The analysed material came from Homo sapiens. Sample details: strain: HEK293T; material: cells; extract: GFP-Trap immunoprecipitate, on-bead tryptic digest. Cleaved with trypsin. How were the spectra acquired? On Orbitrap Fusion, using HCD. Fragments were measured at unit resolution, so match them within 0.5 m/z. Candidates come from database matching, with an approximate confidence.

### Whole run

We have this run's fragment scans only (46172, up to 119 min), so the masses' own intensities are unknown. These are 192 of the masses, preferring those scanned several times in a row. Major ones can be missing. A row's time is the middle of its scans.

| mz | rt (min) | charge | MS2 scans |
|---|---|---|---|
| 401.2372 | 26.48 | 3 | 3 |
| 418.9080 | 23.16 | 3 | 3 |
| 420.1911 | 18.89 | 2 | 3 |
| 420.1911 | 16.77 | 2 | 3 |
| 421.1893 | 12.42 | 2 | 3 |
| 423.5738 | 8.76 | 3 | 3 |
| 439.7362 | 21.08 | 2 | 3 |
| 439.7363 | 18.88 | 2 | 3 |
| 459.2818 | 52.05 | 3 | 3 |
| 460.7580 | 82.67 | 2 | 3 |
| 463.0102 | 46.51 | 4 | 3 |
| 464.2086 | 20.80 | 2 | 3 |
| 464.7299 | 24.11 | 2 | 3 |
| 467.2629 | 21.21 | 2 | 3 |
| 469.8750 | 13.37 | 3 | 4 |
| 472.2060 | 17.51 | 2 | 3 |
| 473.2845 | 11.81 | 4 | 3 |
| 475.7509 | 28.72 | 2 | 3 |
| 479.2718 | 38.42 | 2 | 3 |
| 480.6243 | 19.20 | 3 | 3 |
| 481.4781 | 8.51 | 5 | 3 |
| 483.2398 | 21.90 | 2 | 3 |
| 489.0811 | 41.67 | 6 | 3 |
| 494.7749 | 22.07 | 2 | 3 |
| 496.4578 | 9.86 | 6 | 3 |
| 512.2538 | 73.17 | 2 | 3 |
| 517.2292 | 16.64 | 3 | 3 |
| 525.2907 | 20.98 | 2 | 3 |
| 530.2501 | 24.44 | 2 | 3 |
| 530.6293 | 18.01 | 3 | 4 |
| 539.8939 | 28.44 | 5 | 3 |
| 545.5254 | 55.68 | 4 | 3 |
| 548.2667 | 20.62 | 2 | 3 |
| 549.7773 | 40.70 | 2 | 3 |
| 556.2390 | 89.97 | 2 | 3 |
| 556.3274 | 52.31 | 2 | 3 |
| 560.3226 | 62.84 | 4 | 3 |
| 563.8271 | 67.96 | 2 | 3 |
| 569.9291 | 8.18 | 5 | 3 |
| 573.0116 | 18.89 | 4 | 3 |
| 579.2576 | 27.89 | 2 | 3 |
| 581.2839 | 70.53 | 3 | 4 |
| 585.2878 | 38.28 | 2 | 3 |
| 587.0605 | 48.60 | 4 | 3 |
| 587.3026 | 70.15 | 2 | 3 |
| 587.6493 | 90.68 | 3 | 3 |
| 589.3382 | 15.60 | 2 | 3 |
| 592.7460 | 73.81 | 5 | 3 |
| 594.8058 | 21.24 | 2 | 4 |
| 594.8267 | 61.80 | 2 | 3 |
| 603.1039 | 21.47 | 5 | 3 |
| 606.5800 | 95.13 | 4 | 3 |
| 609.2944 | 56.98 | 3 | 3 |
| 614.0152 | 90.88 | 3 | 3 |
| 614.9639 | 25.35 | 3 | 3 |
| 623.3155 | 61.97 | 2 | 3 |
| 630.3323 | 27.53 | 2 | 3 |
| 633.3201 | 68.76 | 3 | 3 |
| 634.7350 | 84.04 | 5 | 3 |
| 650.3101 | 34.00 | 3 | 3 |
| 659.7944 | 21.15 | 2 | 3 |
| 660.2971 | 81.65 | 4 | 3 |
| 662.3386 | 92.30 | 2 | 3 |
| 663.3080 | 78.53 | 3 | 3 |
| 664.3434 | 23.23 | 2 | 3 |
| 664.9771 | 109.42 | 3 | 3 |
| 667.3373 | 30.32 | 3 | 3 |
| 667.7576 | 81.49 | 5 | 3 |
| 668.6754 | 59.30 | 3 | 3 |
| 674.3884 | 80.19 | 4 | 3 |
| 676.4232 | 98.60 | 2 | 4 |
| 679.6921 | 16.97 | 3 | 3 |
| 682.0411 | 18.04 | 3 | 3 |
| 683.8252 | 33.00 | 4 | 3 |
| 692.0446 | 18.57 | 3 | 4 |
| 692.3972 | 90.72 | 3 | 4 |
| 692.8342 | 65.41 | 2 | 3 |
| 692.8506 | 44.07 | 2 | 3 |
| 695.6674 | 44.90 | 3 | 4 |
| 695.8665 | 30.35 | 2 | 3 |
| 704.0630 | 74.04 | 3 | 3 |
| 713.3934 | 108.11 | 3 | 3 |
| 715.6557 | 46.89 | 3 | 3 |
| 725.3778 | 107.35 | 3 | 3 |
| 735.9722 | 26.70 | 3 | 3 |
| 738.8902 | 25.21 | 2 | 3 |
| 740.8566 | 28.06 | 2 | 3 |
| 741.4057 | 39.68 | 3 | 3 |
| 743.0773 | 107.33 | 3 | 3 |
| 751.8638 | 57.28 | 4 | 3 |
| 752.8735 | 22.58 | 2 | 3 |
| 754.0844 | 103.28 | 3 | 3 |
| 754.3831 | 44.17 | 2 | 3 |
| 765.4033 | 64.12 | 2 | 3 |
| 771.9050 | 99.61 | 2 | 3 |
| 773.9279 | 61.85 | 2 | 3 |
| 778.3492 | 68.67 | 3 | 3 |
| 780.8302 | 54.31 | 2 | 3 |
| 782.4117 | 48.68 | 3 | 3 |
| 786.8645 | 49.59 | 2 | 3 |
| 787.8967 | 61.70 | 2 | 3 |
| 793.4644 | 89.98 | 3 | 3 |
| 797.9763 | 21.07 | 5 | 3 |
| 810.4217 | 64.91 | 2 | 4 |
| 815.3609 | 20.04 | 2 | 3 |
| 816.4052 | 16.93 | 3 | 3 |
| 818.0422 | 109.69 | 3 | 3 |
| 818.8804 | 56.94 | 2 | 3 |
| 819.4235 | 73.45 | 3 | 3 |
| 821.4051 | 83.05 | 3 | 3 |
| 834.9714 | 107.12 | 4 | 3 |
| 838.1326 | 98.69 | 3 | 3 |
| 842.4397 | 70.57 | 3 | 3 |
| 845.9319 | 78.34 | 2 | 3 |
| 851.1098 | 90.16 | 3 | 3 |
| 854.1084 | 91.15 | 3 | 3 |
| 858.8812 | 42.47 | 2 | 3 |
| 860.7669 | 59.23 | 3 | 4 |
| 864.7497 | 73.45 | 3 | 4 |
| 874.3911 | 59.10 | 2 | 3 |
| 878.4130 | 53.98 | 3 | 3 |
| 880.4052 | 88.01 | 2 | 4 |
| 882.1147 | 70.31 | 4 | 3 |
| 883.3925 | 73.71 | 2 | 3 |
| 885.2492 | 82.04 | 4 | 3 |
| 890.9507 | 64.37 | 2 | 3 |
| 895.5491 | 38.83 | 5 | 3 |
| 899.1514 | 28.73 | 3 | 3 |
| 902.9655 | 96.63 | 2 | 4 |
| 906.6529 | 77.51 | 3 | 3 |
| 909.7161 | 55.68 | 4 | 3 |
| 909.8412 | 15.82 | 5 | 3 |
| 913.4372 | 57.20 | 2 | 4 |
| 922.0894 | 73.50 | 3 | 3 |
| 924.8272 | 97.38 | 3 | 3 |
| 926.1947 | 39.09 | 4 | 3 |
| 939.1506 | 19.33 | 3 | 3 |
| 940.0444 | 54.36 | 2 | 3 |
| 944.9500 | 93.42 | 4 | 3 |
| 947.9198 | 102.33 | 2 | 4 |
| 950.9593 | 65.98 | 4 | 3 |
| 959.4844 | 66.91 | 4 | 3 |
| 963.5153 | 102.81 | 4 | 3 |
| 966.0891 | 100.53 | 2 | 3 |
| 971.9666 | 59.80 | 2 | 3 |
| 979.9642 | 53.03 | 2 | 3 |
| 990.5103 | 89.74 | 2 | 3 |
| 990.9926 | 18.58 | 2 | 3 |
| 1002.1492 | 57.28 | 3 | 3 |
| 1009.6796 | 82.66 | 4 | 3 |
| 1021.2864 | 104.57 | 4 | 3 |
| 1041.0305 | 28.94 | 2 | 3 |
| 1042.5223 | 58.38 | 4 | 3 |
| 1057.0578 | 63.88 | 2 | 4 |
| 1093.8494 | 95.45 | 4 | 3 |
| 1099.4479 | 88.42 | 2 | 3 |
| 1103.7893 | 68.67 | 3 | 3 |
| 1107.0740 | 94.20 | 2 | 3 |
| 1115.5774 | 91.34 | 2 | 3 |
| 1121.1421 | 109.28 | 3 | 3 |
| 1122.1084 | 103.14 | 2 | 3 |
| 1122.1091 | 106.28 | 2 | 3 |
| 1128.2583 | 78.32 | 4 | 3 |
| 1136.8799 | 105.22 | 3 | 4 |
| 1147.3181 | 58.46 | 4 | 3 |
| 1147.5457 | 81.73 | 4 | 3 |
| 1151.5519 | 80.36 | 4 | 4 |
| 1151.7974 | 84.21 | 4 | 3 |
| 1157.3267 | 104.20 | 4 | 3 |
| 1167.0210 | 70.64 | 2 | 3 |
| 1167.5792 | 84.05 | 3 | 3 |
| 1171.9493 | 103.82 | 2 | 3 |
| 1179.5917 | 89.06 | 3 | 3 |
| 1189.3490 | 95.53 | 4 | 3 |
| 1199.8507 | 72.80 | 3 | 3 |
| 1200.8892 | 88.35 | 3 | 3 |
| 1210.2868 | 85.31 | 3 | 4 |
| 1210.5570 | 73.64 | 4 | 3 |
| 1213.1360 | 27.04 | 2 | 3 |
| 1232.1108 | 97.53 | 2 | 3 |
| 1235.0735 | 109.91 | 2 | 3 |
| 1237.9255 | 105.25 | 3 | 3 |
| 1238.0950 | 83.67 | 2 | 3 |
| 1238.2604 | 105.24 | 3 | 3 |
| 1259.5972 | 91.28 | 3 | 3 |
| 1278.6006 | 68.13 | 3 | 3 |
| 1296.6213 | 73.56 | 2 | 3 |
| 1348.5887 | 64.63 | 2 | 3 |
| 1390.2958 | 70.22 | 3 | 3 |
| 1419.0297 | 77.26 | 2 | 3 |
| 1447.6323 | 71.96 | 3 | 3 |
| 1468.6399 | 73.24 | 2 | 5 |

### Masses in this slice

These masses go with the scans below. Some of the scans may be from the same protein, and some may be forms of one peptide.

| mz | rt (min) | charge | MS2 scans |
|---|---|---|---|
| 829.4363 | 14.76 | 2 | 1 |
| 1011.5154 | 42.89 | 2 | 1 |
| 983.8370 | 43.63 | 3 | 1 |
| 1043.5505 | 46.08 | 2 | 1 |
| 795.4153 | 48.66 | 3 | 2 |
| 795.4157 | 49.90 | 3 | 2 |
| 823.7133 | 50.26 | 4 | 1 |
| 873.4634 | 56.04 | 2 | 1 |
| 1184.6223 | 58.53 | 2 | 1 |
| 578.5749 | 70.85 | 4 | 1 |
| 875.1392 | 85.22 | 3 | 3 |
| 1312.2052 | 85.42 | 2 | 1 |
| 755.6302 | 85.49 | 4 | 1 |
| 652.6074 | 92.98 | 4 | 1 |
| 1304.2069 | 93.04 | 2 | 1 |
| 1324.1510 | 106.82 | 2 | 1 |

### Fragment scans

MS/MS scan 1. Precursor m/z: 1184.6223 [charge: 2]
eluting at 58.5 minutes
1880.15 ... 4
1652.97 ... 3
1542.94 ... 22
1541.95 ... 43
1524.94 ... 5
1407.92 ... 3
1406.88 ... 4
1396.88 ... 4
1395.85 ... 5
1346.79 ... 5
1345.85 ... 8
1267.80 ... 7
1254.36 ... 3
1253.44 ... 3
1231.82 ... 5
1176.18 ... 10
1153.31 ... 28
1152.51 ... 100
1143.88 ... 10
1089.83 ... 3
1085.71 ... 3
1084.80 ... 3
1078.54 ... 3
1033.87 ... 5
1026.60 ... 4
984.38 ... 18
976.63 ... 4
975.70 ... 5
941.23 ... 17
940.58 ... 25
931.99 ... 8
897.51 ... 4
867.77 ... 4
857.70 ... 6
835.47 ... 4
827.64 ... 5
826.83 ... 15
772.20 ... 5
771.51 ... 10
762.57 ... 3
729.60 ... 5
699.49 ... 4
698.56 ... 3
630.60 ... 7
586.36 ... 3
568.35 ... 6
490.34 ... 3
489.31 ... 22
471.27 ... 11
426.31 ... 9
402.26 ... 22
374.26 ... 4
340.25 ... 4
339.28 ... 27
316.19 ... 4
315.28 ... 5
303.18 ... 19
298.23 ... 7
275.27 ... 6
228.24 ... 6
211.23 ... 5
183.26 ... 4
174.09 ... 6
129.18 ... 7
Labelled peaks:
630.60	y5
729.60	y6 +V
857.70	y7 +Q
1231.82	y10 +ENM
1345.85	y11 +N
1541.95	y13 +PV
771.51	y13++
835.47	y14++ +Q
1880.15	y16 +PL
940.58	y16++
984.38	y17++ +S
1033.87	y18++ +V
174.09	b1 +(ac)-M
303.18	b2 +E
402.26	b3 +V
489.31	b4 +S
586.36	b5 +P
699.49	b6 +L
129.18	y1-H2O
1084.80	y9-H2O
1524.94	y13-NH3
762.57	y13-H2O++
1652.97	y14-NH3
826.83	y14-H2O++
471.27	b4-H2O
568.35	b5-H2O
374.26	a3
490.34	b4 isotope
1346.79	y11 isotope
1542.94	y13 isotope
Peptide candidates: {"(ac)-MEVSPLQPVNENMQVNKIKK": 0.99}
Protein: DNA topoisomerase 2-alpha (TOP2A, P11388)

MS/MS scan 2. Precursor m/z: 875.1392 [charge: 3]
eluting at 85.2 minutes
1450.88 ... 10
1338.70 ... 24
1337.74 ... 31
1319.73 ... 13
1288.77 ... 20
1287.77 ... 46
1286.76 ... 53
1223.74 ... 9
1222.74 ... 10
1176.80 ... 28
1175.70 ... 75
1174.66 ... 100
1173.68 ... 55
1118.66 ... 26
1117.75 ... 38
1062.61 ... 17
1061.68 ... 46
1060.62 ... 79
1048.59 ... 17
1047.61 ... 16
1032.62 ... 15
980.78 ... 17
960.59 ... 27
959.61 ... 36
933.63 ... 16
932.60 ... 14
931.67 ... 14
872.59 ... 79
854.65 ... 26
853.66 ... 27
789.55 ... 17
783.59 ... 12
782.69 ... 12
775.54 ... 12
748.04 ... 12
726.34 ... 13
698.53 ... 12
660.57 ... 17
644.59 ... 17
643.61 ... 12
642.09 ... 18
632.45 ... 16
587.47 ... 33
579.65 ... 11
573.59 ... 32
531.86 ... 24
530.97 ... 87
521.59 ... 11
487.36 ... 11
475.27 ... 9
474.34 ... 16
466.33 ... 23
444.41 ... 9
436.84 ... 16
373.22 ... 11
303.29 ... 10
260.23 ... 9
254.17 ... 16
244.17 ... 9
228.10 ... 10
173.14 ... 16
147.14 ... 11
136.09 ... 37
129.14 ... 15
Labelled peaks:
147.14	y1 +K
260.23	y2 +L
474.34	y4 +TI
775.54	y7 +TAE
872.59	y8 +P
436.84	y8++
959.61	y9 +S
1117.75	y11 +GT
1174.66	y12 +G
1337.74	y13 +Y
1450.88	y14 +L
726.34	y14++
173.14	b2 +AT
373.22	b4 +VT
444.41	b5 +A
931.67	b9
466.33	b9++
1173.68	b11 +EL
587.47	b11++
1286.76	b12 +L
129.14	y1-H2O
1319.73	y13-H2O
660.57	y13-H2O++
254.17	b3-H2O
244.17	a3
1032.62	a10
530.97	b10++ or y10++
782.69	y15++ or b15++
1060.62	y10 or b10
136.09	immonium Y
1118.66	y11 isotope
1175.70	y12 isotope
1287.77	b12 isotope
1338.70	y13 isotope
Peptide candidates: {"ATVTAM(ox)IARELLYGGTSPTAETILK": 0.99}
Protein: Double-stranded RNA-binding protein Staufen homolog 1 (STAU1, O95793)

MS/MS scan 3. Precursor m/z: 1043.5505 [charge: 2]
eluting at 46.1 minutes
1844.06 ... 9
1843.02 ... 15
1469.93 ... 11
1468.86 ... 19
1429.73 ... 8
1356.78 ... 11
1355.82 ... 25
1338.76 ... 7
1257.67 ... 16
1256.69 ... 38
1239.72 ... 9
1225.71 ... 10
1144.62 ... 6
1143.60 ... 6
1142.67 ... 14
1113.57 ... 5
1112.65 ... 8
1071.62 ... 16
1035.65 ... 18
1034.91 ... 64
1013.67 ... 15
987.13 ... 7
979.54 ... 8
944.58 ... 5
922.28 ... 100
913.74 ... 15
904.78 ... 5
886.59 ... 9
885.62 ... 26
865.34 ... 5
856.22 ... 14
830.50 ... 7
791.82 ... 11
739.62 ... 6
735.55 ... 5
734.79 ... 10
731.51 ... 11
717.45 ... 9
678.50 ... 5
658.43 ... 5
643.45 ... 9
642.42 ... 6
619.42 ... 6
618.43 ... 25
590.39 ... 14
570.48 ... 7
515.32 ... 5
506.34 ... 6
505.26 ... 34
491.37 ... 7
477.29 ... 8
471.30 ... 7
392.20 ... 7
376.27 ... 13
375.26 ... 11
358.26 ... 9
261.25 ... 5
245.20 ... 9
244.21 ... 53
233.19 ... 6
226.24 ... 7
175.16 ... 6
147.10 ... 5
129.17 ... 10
Labelled peaks:
147.10	y1 +K
244.21	y2 +P
515.32	y4 +RD
643.45	y5 +Q
885.62	y7 +NK
1071.62	y9 +AD
1142.67	y10 +A
1256.69	y11 +N
1355.82	y12 +V
678.50	y12++
1468.86	y13 +L
791.82	y14++ +I
856.22	y15++ +E
913.74	y16++ +D
987.13	y17++ +F
261.25	b2 +IF
376.27	b3 +D
505.26	b4 +E
618.43	b5 +I
731.51	b6 +L
830.50	b7 +V
944.58	b8 +N
1843.02	b16
922.28	b16++
129.17	y1-H2O
226.24	y2-H2O
1239.72	y11-NH3
1338.76	y12-NH3
904.78	y16-H2O++
358.26	b3-H2O
233.19	a2
477.29	a4
590.39	a5
1034.91	parent-H2O++
506.34	b4 isotope
619.42	b5 isotope
886.59	y7 isotope
1143.60	y10 isotope
1257.67	y11 isotope
1356.78	y12 isotope
1469.93	y13 isotope
1844.06	b16 isotope
Peptide candidates: {"IFDEILVNAADNKQRDPK": 0.99}
Protein: DNA topoisomerase 2-alpha (TOP2A, P11388)

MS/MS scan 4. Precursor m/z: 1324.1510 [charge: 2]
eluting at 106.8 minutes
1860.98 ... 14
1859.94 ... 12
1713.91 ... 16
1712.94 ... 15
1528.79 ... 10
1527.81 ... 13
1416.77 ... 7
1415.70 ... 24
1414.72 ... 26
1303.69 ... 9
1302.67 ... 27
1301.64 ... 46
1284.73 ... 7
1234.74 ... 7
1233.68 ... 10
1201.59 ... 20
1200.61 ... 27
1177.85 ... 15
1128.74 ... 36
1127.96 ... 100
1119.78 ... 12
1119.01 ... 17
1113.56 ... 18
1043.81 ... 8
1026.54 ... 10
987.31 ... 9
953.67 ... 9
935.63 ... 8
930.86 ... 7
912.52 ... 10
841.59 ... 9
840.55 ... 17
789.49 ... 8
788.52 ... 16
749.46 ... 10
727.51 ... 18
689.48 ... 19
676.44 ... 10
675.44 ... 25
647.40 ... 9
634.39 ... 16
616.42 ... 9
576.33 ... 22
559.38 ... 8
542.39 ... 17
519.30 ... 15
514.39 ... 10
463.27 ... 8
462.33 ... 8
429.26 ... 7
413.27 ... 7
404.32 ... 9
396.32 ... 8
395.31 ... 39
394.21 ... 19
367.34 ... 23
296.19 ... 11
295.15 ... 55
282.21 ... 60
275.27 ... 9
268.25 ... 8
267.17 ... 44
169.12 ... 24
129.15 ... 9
Labelled peaks:
275.27	y2 +KK
404.32	y3 +E
519.30	y4 +D
634.39	y5 +D
749.46	y6 +D
912.52	y7 +Y
1026.54	y8 +N
1113.56	y9 +S
1200.61	y10 +S
1301.64	y11 +T
1414.72	y12 +L
1527.81	y13 +L
1712.94	y15 +GQ
1859.94	y16 +F
930.86	y16++
987.31	y17++ +I
1043.81	y18++ +L
1127.96	y20++ +PA
295.15	b2 +MY
394.21	b3 +V
675.44	b6 +PAL
788.52	b7 +I
935.63	b8 +F
1233.68	b11 +GQL
129.15	y1-H2O
616.42	y5-H2O
1284.73	y11-NH3
267.17	a2
647.40	a6
676.44	b6 isotope
789.49	b7 isotope
1201.59	y10 isotope
1234.74	b11 isotope
1302.67	y11 isotope
1415.70	y12 isotope
1528.79	y13 isotope
1713.91	y15 isotope
1860.98	y16 isotope
Peptide candidates: {"MYVPALIFGQLLTSSNYDDDEKK": 0.99}
Protein: DNA topoisomerase 2-alpha (TOP2A, P11388)

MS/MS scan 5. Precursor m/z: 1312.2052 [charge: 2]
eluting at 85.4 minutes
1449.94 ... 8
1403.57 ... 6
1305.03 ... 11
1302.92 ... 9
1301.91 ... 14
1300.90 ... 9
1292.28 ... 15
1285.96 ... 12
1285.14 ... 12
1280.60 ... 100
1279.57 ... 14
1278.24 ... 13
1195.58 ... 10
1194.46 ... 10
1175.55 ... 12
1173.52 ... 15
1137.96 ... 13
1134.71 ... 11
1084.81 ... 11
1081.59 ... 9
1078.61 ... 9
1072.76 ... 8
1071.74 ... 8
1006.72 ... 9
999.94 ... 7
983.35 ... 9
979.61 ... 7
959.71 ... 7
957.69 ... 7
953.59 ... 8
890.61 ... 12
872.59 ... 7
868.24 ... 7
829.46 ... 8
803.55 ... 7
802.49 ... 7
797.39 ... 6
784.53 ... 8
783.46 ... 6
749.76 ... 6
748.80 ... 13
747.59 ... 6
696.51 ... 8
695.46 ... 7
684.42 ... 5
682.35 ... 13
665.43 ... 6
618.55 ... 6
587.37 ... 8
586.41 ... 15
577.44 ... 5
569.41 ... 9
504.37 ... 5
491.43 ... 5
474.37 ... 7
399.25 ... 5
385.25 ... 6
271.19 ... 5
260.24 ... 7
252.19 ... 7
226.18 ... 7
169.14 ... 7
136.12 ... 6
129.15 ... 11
Same neutral mass as scan 2, at another charge and at about the same time. Shared peaks include scan 2's b11, y2, y4, y8 and y9.
Labelled peaks:
260.24	y2 +LK
474.37	y4 +TI
872.59	y8
959.71	y9 +S
1173.52	b11
1449.94	b13 +LY
129.15	y1-H2O
586.41	y5-NH3
1081.59	y20-H2O++
747.59	a8
136.12	immonium Y
Peptide candidates: {"ATVTAM(ox)IARELLYGGTSPTAETILK": 0.90}
Protein: Double-stranded RNA-binding protein Staufen homolog 1 (STAU1, O95793)

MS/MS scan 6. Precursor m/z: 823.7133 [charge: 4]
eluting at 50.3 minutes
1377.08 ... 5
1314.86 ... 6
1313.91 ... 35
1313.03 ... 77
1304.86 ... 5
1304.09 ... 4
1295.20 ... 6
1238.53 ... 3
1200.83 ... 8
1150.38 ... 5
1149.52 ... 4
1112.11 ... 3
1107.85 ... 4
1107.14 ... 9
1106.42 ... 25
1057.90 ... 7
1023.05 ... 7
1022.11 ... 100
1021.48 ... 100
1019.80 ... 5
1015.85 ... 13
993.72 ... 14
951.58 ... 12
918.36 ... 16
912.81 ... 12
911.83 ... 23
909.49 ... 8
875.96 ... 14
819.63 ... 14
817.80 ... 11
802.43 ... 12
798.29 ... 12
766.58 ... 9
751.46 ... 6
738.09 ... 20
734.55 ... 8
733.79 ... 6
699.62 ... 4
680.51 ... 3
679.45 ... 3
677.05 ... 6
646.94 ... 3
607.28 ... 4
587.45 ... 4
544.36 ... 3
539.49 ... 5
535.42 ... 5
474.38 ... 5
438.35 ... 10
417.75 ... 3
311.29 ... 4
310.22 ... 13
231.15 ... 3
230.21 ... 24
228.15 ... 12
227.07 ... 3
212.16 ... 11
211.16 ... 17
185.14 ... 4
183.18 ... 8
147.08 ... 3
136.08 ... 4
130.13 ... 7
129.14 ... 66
Labelled peaks:
147.08	y1 +K
474.38	y4 +QQA
587.45	y5 +I
677.05	y12++
911.83	y17++
1106.42	y20++ +PEY
738.09	y20+++
1313.03	y24++
1377.08	y25++ +K
918.36	y25+++
951.58	y26+++ +V
1021.48	y28+++ +PI
230.21	b2 +TK
539.49	b5 +PIV
993.72	b9
798.29	b22+++
129.14	y1-H2O
310.22	b3-NH3
136.08	immonium Y
Peptide candidates: {"TKPIVKPQTSPEYGQGINPISRLAQIQQAK picked at isotope +1": 0.85, "TKPIVKPQTSPEYGQGIN(deam)PISRLAQIQQAK": 0.10}
The 1 Da shift has two readings: isotope or deamidation.
Protein: Double-stranded RNA-binding protein Staufen homolog 1 (STAU1, O95793)

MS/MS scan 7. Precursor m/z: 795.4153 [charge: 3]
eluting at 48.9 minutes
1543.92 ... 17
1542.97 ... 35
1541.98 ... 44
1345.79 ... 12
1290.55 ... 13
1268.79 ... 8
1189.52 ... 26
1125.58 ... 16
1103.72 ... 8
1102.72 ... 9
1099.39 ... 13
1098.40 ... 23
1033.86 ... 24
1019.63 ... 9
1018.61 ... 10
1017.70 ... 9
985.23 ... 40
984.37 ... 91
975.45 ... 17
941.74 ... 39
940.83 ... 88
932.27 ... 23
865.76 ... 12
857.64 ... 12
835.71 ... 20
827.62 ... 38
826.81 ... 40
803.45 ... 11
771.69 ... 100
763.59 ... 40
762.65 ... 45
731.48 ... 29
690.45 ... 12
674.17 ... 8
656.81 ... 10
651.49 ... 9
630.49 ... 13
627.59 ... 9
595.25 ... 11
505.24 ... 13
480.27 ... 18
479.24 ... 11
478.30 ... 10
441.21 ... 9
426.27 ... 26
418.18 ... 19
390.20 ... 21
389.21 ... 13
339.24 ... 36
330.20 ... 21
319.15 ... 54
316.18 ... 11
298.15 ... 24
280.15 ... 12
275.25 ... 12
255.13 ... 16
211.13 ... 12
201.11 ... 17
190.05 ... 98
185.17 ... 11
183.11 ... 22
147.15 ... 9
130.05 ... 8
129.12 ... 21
Against scan 1, this peptide measures about 15.99 Da heavier. Recurring here: that scan's y7, y11, y13, y13++, y14++, y16++, y17++ and y18++. Shifted by that mass: that scan's b1 to 190.05, b2 to 319.15, b3 to 418.18, b4 to 505.24.
Labelled peaks:
147.15	y1 +K
275.25	y2 +K
630.49	y5 +NKI
857.64	y7 +QV
1102.72	y9 +NM
1345.79	y11 +NE
1541.98	y13 +PV
771.69	y13++
835.71	y14++ +Q
595.25	y15+++ +L
940.83	y16++ +P
627.59	y16+++
984.37	y17++ +S
656.81	y17+++
1033.86	y18++ +V
1098.40	y19++ +E
190.05	b1 +(ac)-M(ox)
319.15	b2 +E
418.18	b3 +V
505.24	b4 +S
129.12	y1-H2O
762.65	y13-H2O++
390.20	a3
1542.97	y13 isotope
Peptide candidates: {"(ac)-M(ox)EVSPLQPVNENMQVNKIKK": 0.99}
Protein: DNA topoisomerase 2-alpha (TOP2A, P11388)

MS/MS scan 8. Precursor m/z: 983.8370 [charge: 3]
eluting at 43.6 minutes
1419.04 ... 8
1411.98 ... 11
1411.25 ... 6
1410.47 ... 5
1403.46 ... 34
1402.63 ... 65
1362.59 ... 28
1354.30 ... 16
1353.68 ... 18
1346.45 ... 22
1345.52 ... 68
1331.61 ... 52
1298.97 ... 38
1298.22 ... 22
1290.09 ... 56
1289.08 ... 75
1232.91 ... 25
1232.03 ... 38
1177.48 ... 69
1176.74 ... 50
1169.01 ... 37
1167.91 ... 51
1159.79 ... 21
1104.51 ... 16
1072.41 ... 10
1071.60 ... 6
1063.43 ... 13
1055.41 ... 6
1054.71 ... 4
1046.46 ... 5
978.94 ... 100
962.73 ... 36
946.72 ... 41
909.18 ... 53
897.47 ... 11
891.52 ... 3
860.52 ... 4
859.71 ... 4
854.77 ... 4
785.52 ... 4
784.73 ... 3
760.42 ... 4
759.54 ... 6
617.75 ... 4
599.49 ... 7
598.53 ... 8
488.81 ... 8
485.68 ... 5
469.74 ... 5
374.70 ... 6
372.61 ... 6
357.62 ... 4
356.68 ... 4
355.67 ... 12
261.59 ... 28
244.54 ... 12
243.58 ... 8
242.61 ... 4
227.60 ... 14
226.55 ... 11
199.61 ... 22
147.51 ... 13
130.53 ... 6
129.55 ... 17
Labelled peaks:
244.54	y4++
962.73	y8
759.54	y13++
1071.60	y18++
1176.74	y20++ +PL
1298.22	y22++ +NE
1362.59	y23++ +Q
1419.04	y24++ +L
598.53	b5
1232.03	b21++
1289.08	b22++ +N
1345.52	b23++ +L
897.47	b23+++
1402.63	b24++ +N
Peptide candidates: {"ILQNEPLPERLEVNGRESEEENLNK": 0.99}
Protein: Double-stranded RNA-binding protein Staufen homolog 1 (STAU1, O95793)

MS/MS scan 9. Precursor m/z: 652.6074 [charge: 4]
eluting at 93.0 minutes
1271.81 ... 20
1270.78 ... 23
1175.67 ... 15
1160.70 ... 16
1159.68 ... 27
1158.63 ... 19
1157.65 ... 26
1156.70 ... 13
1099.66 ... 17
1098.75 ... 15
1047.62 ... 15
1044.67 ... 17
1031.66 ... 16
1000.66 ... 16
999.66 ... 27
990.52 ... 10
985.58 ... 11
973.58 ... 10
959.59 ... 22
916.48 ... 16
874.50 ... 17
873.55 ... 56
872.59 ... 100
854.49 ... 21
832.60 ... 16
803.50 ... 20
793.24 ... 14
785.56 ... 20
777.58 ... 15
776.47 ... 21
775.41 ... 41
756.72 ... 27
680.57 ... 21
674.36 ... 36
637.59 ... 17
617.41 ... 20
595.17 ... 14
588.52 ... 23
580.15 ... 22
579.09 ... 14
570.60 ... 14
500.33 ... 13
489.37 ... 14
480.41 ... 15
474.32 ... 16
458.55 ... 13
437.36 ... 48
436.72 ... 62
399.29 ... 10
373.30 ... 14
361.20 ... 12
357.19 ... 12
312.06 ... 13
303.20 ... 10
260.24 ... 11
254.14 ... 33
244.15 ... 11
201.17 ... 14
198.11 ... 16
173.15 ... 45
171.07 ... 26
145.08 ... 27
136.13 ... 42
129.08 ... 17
Against scan 2, the neutral mass is about 16.00 Da lighter. The peaks in common include that scan's b2, y2, y4, y7, y8, y8++ and y9. Moved by the same mass, divided by the ion's charge: that scan's b9++ to 458.55, b11 to 1157.65, b12 to 1270.78.
Labelled peaks:
260.24	y2 +LK
474.32	y4 +TI
674.36	y6 +AE
775.41	y7 +T
872.59	y8 +P
436.72	y8++
959.59	y9 +S
480.41	y9++
173.15	b2 +AT
458.55	b9++
1044.67	b10 +E
1157.65	b11 +L
1270.78	b12 +L
1099.66	y11-H2O
1156.70	y12-H2O
1159.68	y22-H2O++
254.14	b3-H2O
145.08	a2
244.15	a3
373.30	y3 or b4
136.13	immonium Y
776.47	y7 isotope
873.55	y8 isotope
1158.63	b11 isotope
1271.81	b12 isotope
Peptide candidates: {"ATVTAMIARELLYGGTSPTAETILK": 0.99}
Protein: Double-stranded RNA-binding protein Staufen homolog 1 (STAU1, O95793)

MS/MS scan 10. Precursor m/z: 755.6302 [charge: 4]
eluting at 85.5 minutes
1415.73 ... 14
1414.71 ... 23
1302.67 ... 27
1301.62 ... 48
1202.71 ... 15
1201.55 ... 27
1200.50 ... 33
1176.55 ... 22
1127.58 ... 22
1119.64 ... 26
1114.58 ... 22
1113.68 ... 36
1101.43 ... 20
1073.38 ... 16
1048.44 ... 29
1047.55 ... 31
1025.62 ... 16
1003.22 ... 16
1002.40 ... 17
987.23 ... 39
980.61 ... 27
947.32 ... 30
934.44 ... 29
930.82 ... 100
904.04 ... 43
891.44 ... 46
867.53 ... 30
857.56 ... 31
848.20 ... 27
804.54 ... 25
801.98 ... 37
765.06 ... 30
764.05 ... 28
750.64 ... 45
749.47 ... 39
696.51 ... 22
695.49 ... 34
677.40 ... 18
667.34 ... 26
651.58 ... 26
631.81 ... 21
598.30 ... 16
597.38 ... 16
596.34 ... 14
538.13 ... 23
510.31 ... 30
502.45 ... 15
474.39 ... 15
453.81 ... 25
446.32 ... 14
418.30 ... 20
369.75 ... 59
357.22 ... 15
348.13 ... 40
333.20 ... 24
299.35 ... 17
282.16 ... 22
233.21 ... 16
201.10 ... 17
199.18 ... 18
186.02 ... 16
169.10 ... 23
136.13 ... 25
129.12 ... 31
Against scan 4, the neutral mass is about 372.20 Da heavier. The peaks in common include that scan's y6, y9, y10, y11, y12, y16++ and y17++. Moved by the same mass: that scan's b2 to 667.34 (b5 here), b6 to 1047.55 (b9 here).
Labelled peaks:
749.47	y6
1113.68	y9 +SNY
1200.50	y10 +S
1301.62	y11 +T
651.58	y11++
1414.71	y12 +L
510.31	y13+++ +L
930.82	y16++ +FGQ
987.23	y17++ +I
357.22	b3 +VEK
667.34	b5 +M(ox)Y
934.44	b8 +VPA
1047.55	b9 +L
129.12	y1-H2O
201.10	a2
136.13	immonium Y
1114.58	y9 isotope
1201.55	y10 isotope
1302.67	y11 isotope
1415.73	y12 isotope
Peptide candidates: {"VEKM(ox)YVPALIFGQLLTSSNYDDDEKK": 0.90}
Protein: DNA topoisomerase 2-alpha (TOP2A, P11388)

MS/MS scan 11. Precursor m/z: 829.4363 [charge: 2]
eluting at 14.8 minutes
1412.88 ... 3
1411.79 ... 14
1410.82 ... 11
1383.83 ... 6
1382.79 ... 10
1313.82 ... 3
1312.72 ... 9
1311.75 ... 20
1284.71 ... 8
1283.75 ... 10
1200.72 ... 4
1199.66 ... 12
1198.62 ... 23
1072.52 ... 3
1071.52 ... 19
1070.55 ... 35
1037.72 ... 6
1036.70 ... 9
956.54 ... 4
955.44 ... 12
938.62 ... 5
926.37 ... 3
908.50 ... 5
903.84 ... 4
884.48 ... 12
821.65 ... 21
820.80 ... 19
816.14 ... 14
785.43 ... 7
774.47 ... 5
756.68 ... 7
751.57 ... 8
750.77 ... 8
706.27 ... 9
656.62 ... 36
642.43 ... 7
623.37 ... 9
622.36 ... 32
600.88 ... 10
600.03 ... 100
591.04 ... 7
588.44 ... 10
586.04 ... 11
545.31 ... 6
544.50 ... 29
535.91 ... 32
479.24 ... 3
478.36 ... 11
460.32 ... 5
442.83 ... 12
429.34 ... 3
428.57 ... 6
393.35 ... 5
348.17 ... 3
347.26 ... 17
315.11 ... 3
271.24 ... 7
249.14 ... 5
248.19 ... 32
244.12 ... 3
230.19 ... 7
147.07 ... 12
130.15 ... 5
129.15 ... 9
Labelled peaks:
147.07	y1 +K
248.19	y2 +T
347.26	y3 +V
460.32	y4 +I
588.44	y5 +Q
774.47	y7 +AD
1036.70	y9 +YV
271.24	b3 +GGR
622.36	b6 +HVD
785.43	b7 +Y
393.35	b7++
884.48	b8 +V
442.83	b8++
955.44	b9 +A
478.36	b9++
1070.55	b10 +D
535.91	b10++
1198.62	b11 +Q
600.03	b11++
1311.75	b12 +I
656.62	b12++
1410.82	b13 +V
129.15	y1-H2O
230.19	y2-H2O
938.62	b9-NH3
1382.79	a13
820.80	parent-H2O++
623.37	b6 isotope
956.54	b9 isotope
1037.72	y9 isotope
1071.52	b10 isotope
1199.66	b11 isotope
1312.72	b12 isotope
Peptide candidates: {"GGRHVDYVADQIVTK": 0.99}
Protein: DNA topoisomerase 2-alpha (TOP2A, P11388)

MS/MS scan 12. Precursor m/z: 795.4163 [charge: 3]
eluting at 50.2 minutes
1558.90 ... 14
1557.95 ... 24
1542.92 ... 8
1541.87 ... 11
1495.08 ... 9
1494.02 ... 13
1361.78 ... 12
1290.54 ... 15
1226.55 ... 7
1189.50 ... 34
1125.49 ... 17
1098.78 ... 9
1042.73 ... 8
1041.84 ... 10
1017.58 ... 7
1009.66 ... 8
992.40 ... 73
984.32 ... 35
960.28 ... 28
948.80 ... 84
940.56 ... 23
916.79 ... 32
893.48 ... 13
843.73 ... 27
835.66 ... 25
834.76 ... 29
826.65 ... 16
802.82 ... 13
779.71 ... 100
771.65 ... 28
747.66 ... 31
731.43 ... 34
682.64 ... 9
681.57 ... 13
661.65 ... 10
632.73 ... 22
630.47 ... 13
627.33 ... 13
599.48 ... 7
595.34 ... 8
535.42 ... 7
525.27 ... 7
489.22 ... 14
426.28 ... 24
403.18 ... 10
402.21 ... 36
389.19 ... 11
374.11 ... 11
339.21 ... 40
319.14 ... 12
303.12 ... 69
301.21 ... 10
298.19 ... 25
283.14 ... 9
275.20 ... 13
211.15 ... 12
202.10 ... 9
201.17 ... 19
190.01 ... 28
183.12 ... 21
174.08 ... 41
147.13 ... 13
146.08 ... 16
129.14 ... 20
Compared with scan 1, the neutral mass is about 16.00 Da heavier. Recurring here: scan 1's b1, b2, b3, b4 and y5. Moved by the same mass, divided by the ion's charge: that scan's y11 to 1361.78, y13 to 1557.95, y13++ to 779.71, y14++ to 843.73, y16++ to 948.80.
Labelled peaks:
275.20	y2 +KK
630.47	y5 +NKI
1361.78	y11
681.57	y11++
1557.95	y13 +PV
779.71	y13++
843.73	y14++ +Q
948.80	y16++ +PL
632.73	y16+++
992.40	y17++ +S
1041.84	y18++ +V
174.08	b1 +(ac)-M
303.12	b2 +E
402.21	b3 +V
489.22	b4 +S
129.14	y1-H2O
146.08	a1
374.11	a3
403.18	b3 isotope
1558.90	y13 isotope
Peptide candidates: {"(ac)-MEVSPLQPVNENM(ox)QVNKIKK": 0.99}
Protein: DNA topoisomerase 2-alpha (TOP2A, P11388)

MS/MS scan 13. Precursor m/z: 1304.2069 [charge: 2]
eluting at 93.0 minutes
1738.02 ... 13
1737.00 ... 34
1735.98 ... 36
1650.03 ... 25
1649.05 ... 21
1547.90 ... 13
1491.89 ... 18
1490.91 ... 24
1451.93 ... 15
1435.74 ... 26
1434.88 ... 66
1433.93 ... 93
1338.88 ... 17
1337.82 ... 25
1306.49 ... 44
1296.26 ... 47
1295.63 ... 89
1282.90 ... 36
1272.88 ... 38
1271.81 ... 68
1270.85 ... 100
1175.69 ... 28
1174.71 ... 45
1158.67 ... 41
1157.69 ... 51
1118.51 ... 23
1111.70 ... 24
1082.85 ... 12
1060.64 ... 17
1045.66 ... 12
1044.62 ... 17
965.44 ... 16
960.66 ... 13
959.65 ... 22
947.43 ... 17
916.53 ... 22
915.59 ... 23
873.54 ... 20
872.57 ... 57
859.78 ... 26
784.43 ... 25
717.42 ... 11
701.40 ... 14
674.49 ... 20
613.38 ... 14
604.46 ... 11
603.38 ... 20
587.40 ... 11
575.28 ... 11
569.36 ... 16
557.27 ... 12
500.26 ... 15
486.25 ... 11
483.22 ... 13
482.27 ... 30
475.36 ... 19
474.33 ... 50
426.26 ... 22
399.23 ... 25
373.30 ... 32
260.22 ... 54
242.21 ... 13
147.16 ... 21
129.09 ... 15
The same neutral mass as scan 9, at another charge and at about the same time. Shared peaks include that scan's b10, b11, b12, y2, y4, y6, y8 and y9.
Labelled peaks:
147.16	y1 +K
260.22	y2 +L
474.33	y4 +TI
603.38	y5 +E
674.49	y6 +A
872.57	y8 +PT
959.65	y9 +S
1060.64	y10 +T
1174.71	y12 +GG
1337.82	y13 +Y
1082.85	y20++
575.28	b6
915.59	b9 +IAR
1044.62	b10 +E
1157.69	b11 +L
1270.85	b12 +L
1433.93	b13 +Y
1490.91	b14 +G
1547.90	b15 +G
1649.05	b16 +T
1735.98	b17 +S
129.09	y1-H2O
242.21	y2-H2O
426.26	b5-H2O
557.27	b6-H2O
373.30	b4 or y3
1118.51	y21++ or b22++
1295.63	parent-H2O++
475.36	y4 isotope
873.54	y8 isotope
960.66	y9 isotope
1045.66	b10 isotope
1158.67	b11 isotope
1175.69	y12 isotope
1271.81	b12 isotope
1338.88	y13 isotope
1434.88	b13 isotope
1491.89	b14 isotope
1650.03	b16 isotope
1737.00	b17 isotope
Peptide candidates: {"ATVTAMIARELLYGGTSPTAETILK": 0.99}
Protein: Double-stranded RNA-binding protein Staufen homolog 1 (STAU1, O95793)

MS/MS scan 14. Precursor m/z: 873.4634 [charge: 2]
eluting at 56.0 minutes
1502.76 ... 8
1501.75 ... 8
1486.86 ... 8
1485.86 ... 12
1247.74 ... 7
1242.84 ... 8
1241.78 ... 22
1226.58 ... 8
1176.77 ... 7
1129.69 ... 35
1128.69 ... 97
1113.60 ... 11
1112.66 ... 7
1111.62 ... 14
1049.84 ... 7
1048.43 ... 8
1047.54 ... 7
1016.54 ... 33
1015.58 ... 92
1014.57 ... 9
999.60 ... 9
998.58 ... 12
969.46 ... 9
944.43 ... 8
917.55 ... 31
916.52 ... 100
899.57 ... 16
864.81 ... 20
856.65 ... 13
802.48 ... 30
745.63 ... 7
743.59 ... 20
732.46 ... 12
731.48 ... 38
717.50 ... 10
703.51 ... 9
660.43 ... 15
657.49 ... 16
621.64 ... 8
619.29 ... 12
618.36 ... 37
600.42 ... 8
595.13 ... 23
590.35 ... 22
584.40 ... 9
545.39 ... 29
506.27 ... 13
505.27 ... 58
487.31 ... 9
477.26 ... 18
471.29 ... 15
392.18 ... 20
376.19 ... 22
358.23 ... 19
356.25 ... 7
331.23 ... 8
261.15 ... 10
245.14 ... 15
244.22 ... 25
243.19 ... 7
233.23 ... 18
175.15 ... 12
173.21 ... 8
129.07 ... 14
Against scan 3, this peptide measures about 340.17 Da lighter. Recurring here: scan 3's b2, b3, b4, b5 and b8. Moved by the same mass: that scan's y4 to 175.15 (y1 here), y7 to 545.39 (y4 here), y10 to 802.48 (y7 here), y11 to 916.52 (y8 here), y12 to 1015.58 (y9 here).
Labelled peaks:
175.15	y1 +R
545.39	y4 +NKQ
660.43	y5 +D
802.48	y7 +AA
916.52	y8 +N
1015.58	y9 +V
1128.69	y10 +L
1241.78	y11 +I
621.64	y11++
1485.86	y13 +DE
743.59	y13++
261.15	b2 +IF
376.19	b3 +D
505.27	b4 +E
618.36	b5 +I
944.43	b8 +LVN
899.57	y8-NH3
1111.62	y10-NH3
243.19	b2-H2O
244.22	b2-NH3
358.23	b3-H2O
487.31	b4-H2O
600.42	b5-H2O
233.23	a2
477.26	a4
590.35	a5
703.51	a6
731.48	y6 or b6
998.58	b9-NH3 or y9-NH3
864.81	parent-H2O++
506.27	b4 isotope
619.29	b5 isotope
917.55	y8 isotope
1016.54	y9 isotope
1112.66	y10-NH3 isotope
1129.69	y10 isotope
1242.84	y11 isotope
1486.86	y13 isotope
Peptide candidates: {"IFDEILVNAADNKQR": 0.99}
Protein: DNA topoisomerase 2-alpha (TOP2A, P11388) (or a close relative)

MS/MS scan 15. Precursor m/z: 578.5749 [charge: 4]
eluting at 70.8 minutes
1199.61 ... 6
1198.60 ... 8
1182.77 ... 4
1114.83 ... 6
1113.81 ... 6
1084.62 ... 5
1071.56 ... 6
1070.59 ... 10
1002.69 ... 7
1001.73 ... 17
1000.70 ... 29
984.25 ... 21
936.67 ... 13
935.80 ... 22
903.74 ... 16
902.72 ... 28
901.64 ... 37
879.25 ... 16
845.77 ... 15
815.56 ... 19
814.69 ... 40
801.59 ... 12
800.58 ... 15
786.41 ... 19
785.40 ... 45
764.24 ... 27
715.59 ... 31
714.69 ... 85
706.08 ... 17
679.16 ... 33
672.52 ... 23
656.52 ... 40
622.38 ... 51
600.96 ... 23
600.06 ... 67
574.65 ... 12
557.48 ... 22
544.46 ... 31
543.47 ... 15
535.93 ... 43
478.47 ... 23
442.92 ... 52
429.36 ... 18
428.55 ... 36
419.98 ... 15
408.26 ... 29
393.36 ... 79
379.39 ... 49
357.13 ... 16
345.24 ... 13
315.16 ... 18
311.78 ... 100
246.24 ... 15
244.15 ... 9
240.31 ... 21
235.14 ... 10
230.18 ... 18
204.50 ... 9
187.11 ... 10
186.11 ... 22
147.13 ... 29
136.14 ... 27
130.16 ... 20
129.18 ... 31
Relative to scan 11, the neutral mass is about 653.41 Da heavier. The peaks in common include that scan's b8++, b9++, b10, b10++, b11, b11++, b12++ and y1. Moved by the same mass: scan 11's y2 to 901.64 (y8 here), y3 to 1000.70 (y9 here), y4 to 1113.81 (y10 here).
Labelled peaks:
147.13	y1 +K
246.24	y2 +V
345.24	y3 +V
672.52	y6 +LVD
800.58	y7 +K
901.64	y8 +T
1000.70	y9 +V
1113.81	y10 +I
557.48	y10++
679.16	y12++ +DQ
714.69	y13++ +A
764.24	y14++ +V
845.77	y15++ +Y
408.26	b4
622.38	b6 +VD
311.78	b6++
785.40	b7 +Y
393.36	b7++
442.92	b8++ +V
478.47	b9++ +A
1070.59	b10 +D
535.93	b10++
1198.60	b11 +Q
600.06	b11++
656.52	b12++ +I
706.08	b13++ +V
984.25	b18++
129.18	y1-H2O
136.14	immonium Y
786.41	b7 isotope
902.72	y8 isotope
1001.73	y9 isotope
1071.56	b10 isotope
1199.61	b11 isotope
Peptide candidates: {"GGRHVDYVADQIVTKLVDVVK": 0.99}
Protein: DNA topoisomerase 2-alpha (TOP2A, P11388)

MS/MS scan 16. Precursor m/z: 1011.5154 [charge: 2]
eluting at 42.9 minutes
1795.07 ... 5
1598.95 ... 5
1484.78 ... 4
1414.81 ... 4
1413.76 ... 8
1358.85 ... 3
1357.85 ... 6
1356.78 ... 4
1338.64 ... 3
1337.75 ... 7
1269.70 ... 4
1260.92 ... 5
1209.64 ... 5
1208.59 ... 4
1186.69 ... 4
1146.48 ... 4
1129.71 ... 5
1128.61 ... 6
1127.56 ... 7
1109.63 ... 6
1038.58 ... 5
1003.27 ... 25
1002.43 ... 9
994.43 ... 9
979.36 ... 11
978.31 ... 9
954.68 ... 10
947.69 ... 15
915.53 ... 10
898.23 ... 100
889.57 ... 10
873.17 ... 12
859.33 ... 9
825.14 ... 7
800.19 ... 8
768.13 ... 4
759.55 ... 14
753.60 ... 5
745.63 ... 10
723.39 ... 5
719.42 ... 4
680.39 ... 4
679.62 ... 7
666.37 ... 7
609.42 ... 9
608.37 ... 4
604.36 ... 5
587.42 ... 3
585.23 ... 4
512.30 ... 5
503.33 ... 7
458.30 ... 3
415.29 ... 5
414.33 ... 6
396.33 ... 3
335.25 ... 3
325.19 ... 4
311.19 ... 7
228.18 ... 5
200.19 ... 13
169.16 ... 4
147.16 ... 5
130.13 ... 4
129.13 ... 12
Labelled peaks:
147.16	y1 +K
512.30	y4 +PHM
609.42	y5 +P
666.37	y6 +G
753.60	y7 +S
1038.58	y9 +RE
1109.63	y10 +A
1208.59	y11 +V
1337.75	y12 +E
1484.78	y13 +F
1598.95	y14 +N
800.19	y14++
1795.07	y16 +PV
898.23	y16++
954.68	y17++ +L
228.18	b2 +NL
325.19	b3 +P
1269.70	b11
1356.78	b12 +S
1413.76	b13 +G
873.17	b16++ +PPH
129.13	y1-H2O
200.19	a2
396.33	a4
1002.43	parent-H2O++
1414.81	b13 isotope
Peptide candidates: {"NLPVNFEVARESGPPHMK": 0.99}
Protein: Double-stranded RNA-binding protein Staufen homolog 1 (STAU1, O95793)

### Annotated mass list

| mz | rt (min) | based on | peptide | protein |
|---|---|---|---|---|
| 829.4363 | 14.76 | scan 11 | GGRHVDYVADQIVTK | TOP2A |
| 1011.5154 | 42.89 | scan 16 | NLPVNFEVARESGPPHMK | STAU1 |
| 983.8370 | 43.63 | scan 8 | ILQNEPLPERLEVNGRESEEENLNK | STAU1 |
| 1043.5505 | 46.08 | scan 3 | IFDEILVNAADNKQRDPK | TOP2A |
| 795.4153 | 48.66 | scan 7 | (ac)-M(ox)EVSPLQPVNENMQVNKIKK | TOP2A |
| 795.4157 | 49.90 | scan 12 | (ac)-MEVSPLQPVNENM(ox)QVNKIKK | TOP2A |
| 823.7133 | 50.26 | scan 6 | TKPIVKPQTSPEYGQGINPISRLAQIQQAK picked at isotope +1 | STAU1 |
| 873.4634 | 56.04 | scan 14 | IFDEILVNAADNKQR | TOP2A (or a close relative) |
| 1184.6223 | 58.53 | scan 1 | (ac)-MEVSPLQPVNENMQVNKIKK | TOP2A |
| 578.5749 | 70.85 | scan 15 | GGRHVDYVADQIVTKLVDVVK | TOP2A |
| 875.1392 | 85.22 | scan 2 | ATVTAM(ox)IARELLYGGTSPTAETILK | STAU1 |
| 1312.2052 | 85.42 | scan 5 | ATVTAM(ox)IARELLYGGTSPTAETILK | STAU1 |
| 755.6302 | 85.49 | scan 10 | VEKM(ox)YVPALIFGQLLTSSNYDDDEKK | TOP2A |
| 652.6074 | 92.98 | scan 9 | ATVTAMIARELLYGGTSPTAETILK | STAU1 |
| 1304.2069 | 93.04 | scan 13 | ATVTAMIARELLYGGTSPTAETILK | STAU1 |
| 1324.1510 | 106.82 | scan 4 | MYVPALIFGQLLTSSNYDDDEKK | TOP2A |

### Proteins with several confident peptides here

- Scans 1, 3, 4, 7, 10, 11, 12, 14 and 15: 7 peptides of DNA topoisomerase 2-alpha (TOP2A, P11388). These scans cover residues 1-20, 84-101, 132-157 and 322-342 of its 1531 residues. 1 of the peptides could also come from a close relative.
- Scans 2, 5, 6, 8, 9, 13 and 16: 4 peptides of Double-stranded RNA-binding protein Staufen homolog 1 (STAU1, O95793). These scans cover residues 159-183, 197-214, 269-298 and 449-473 of its 577 residues.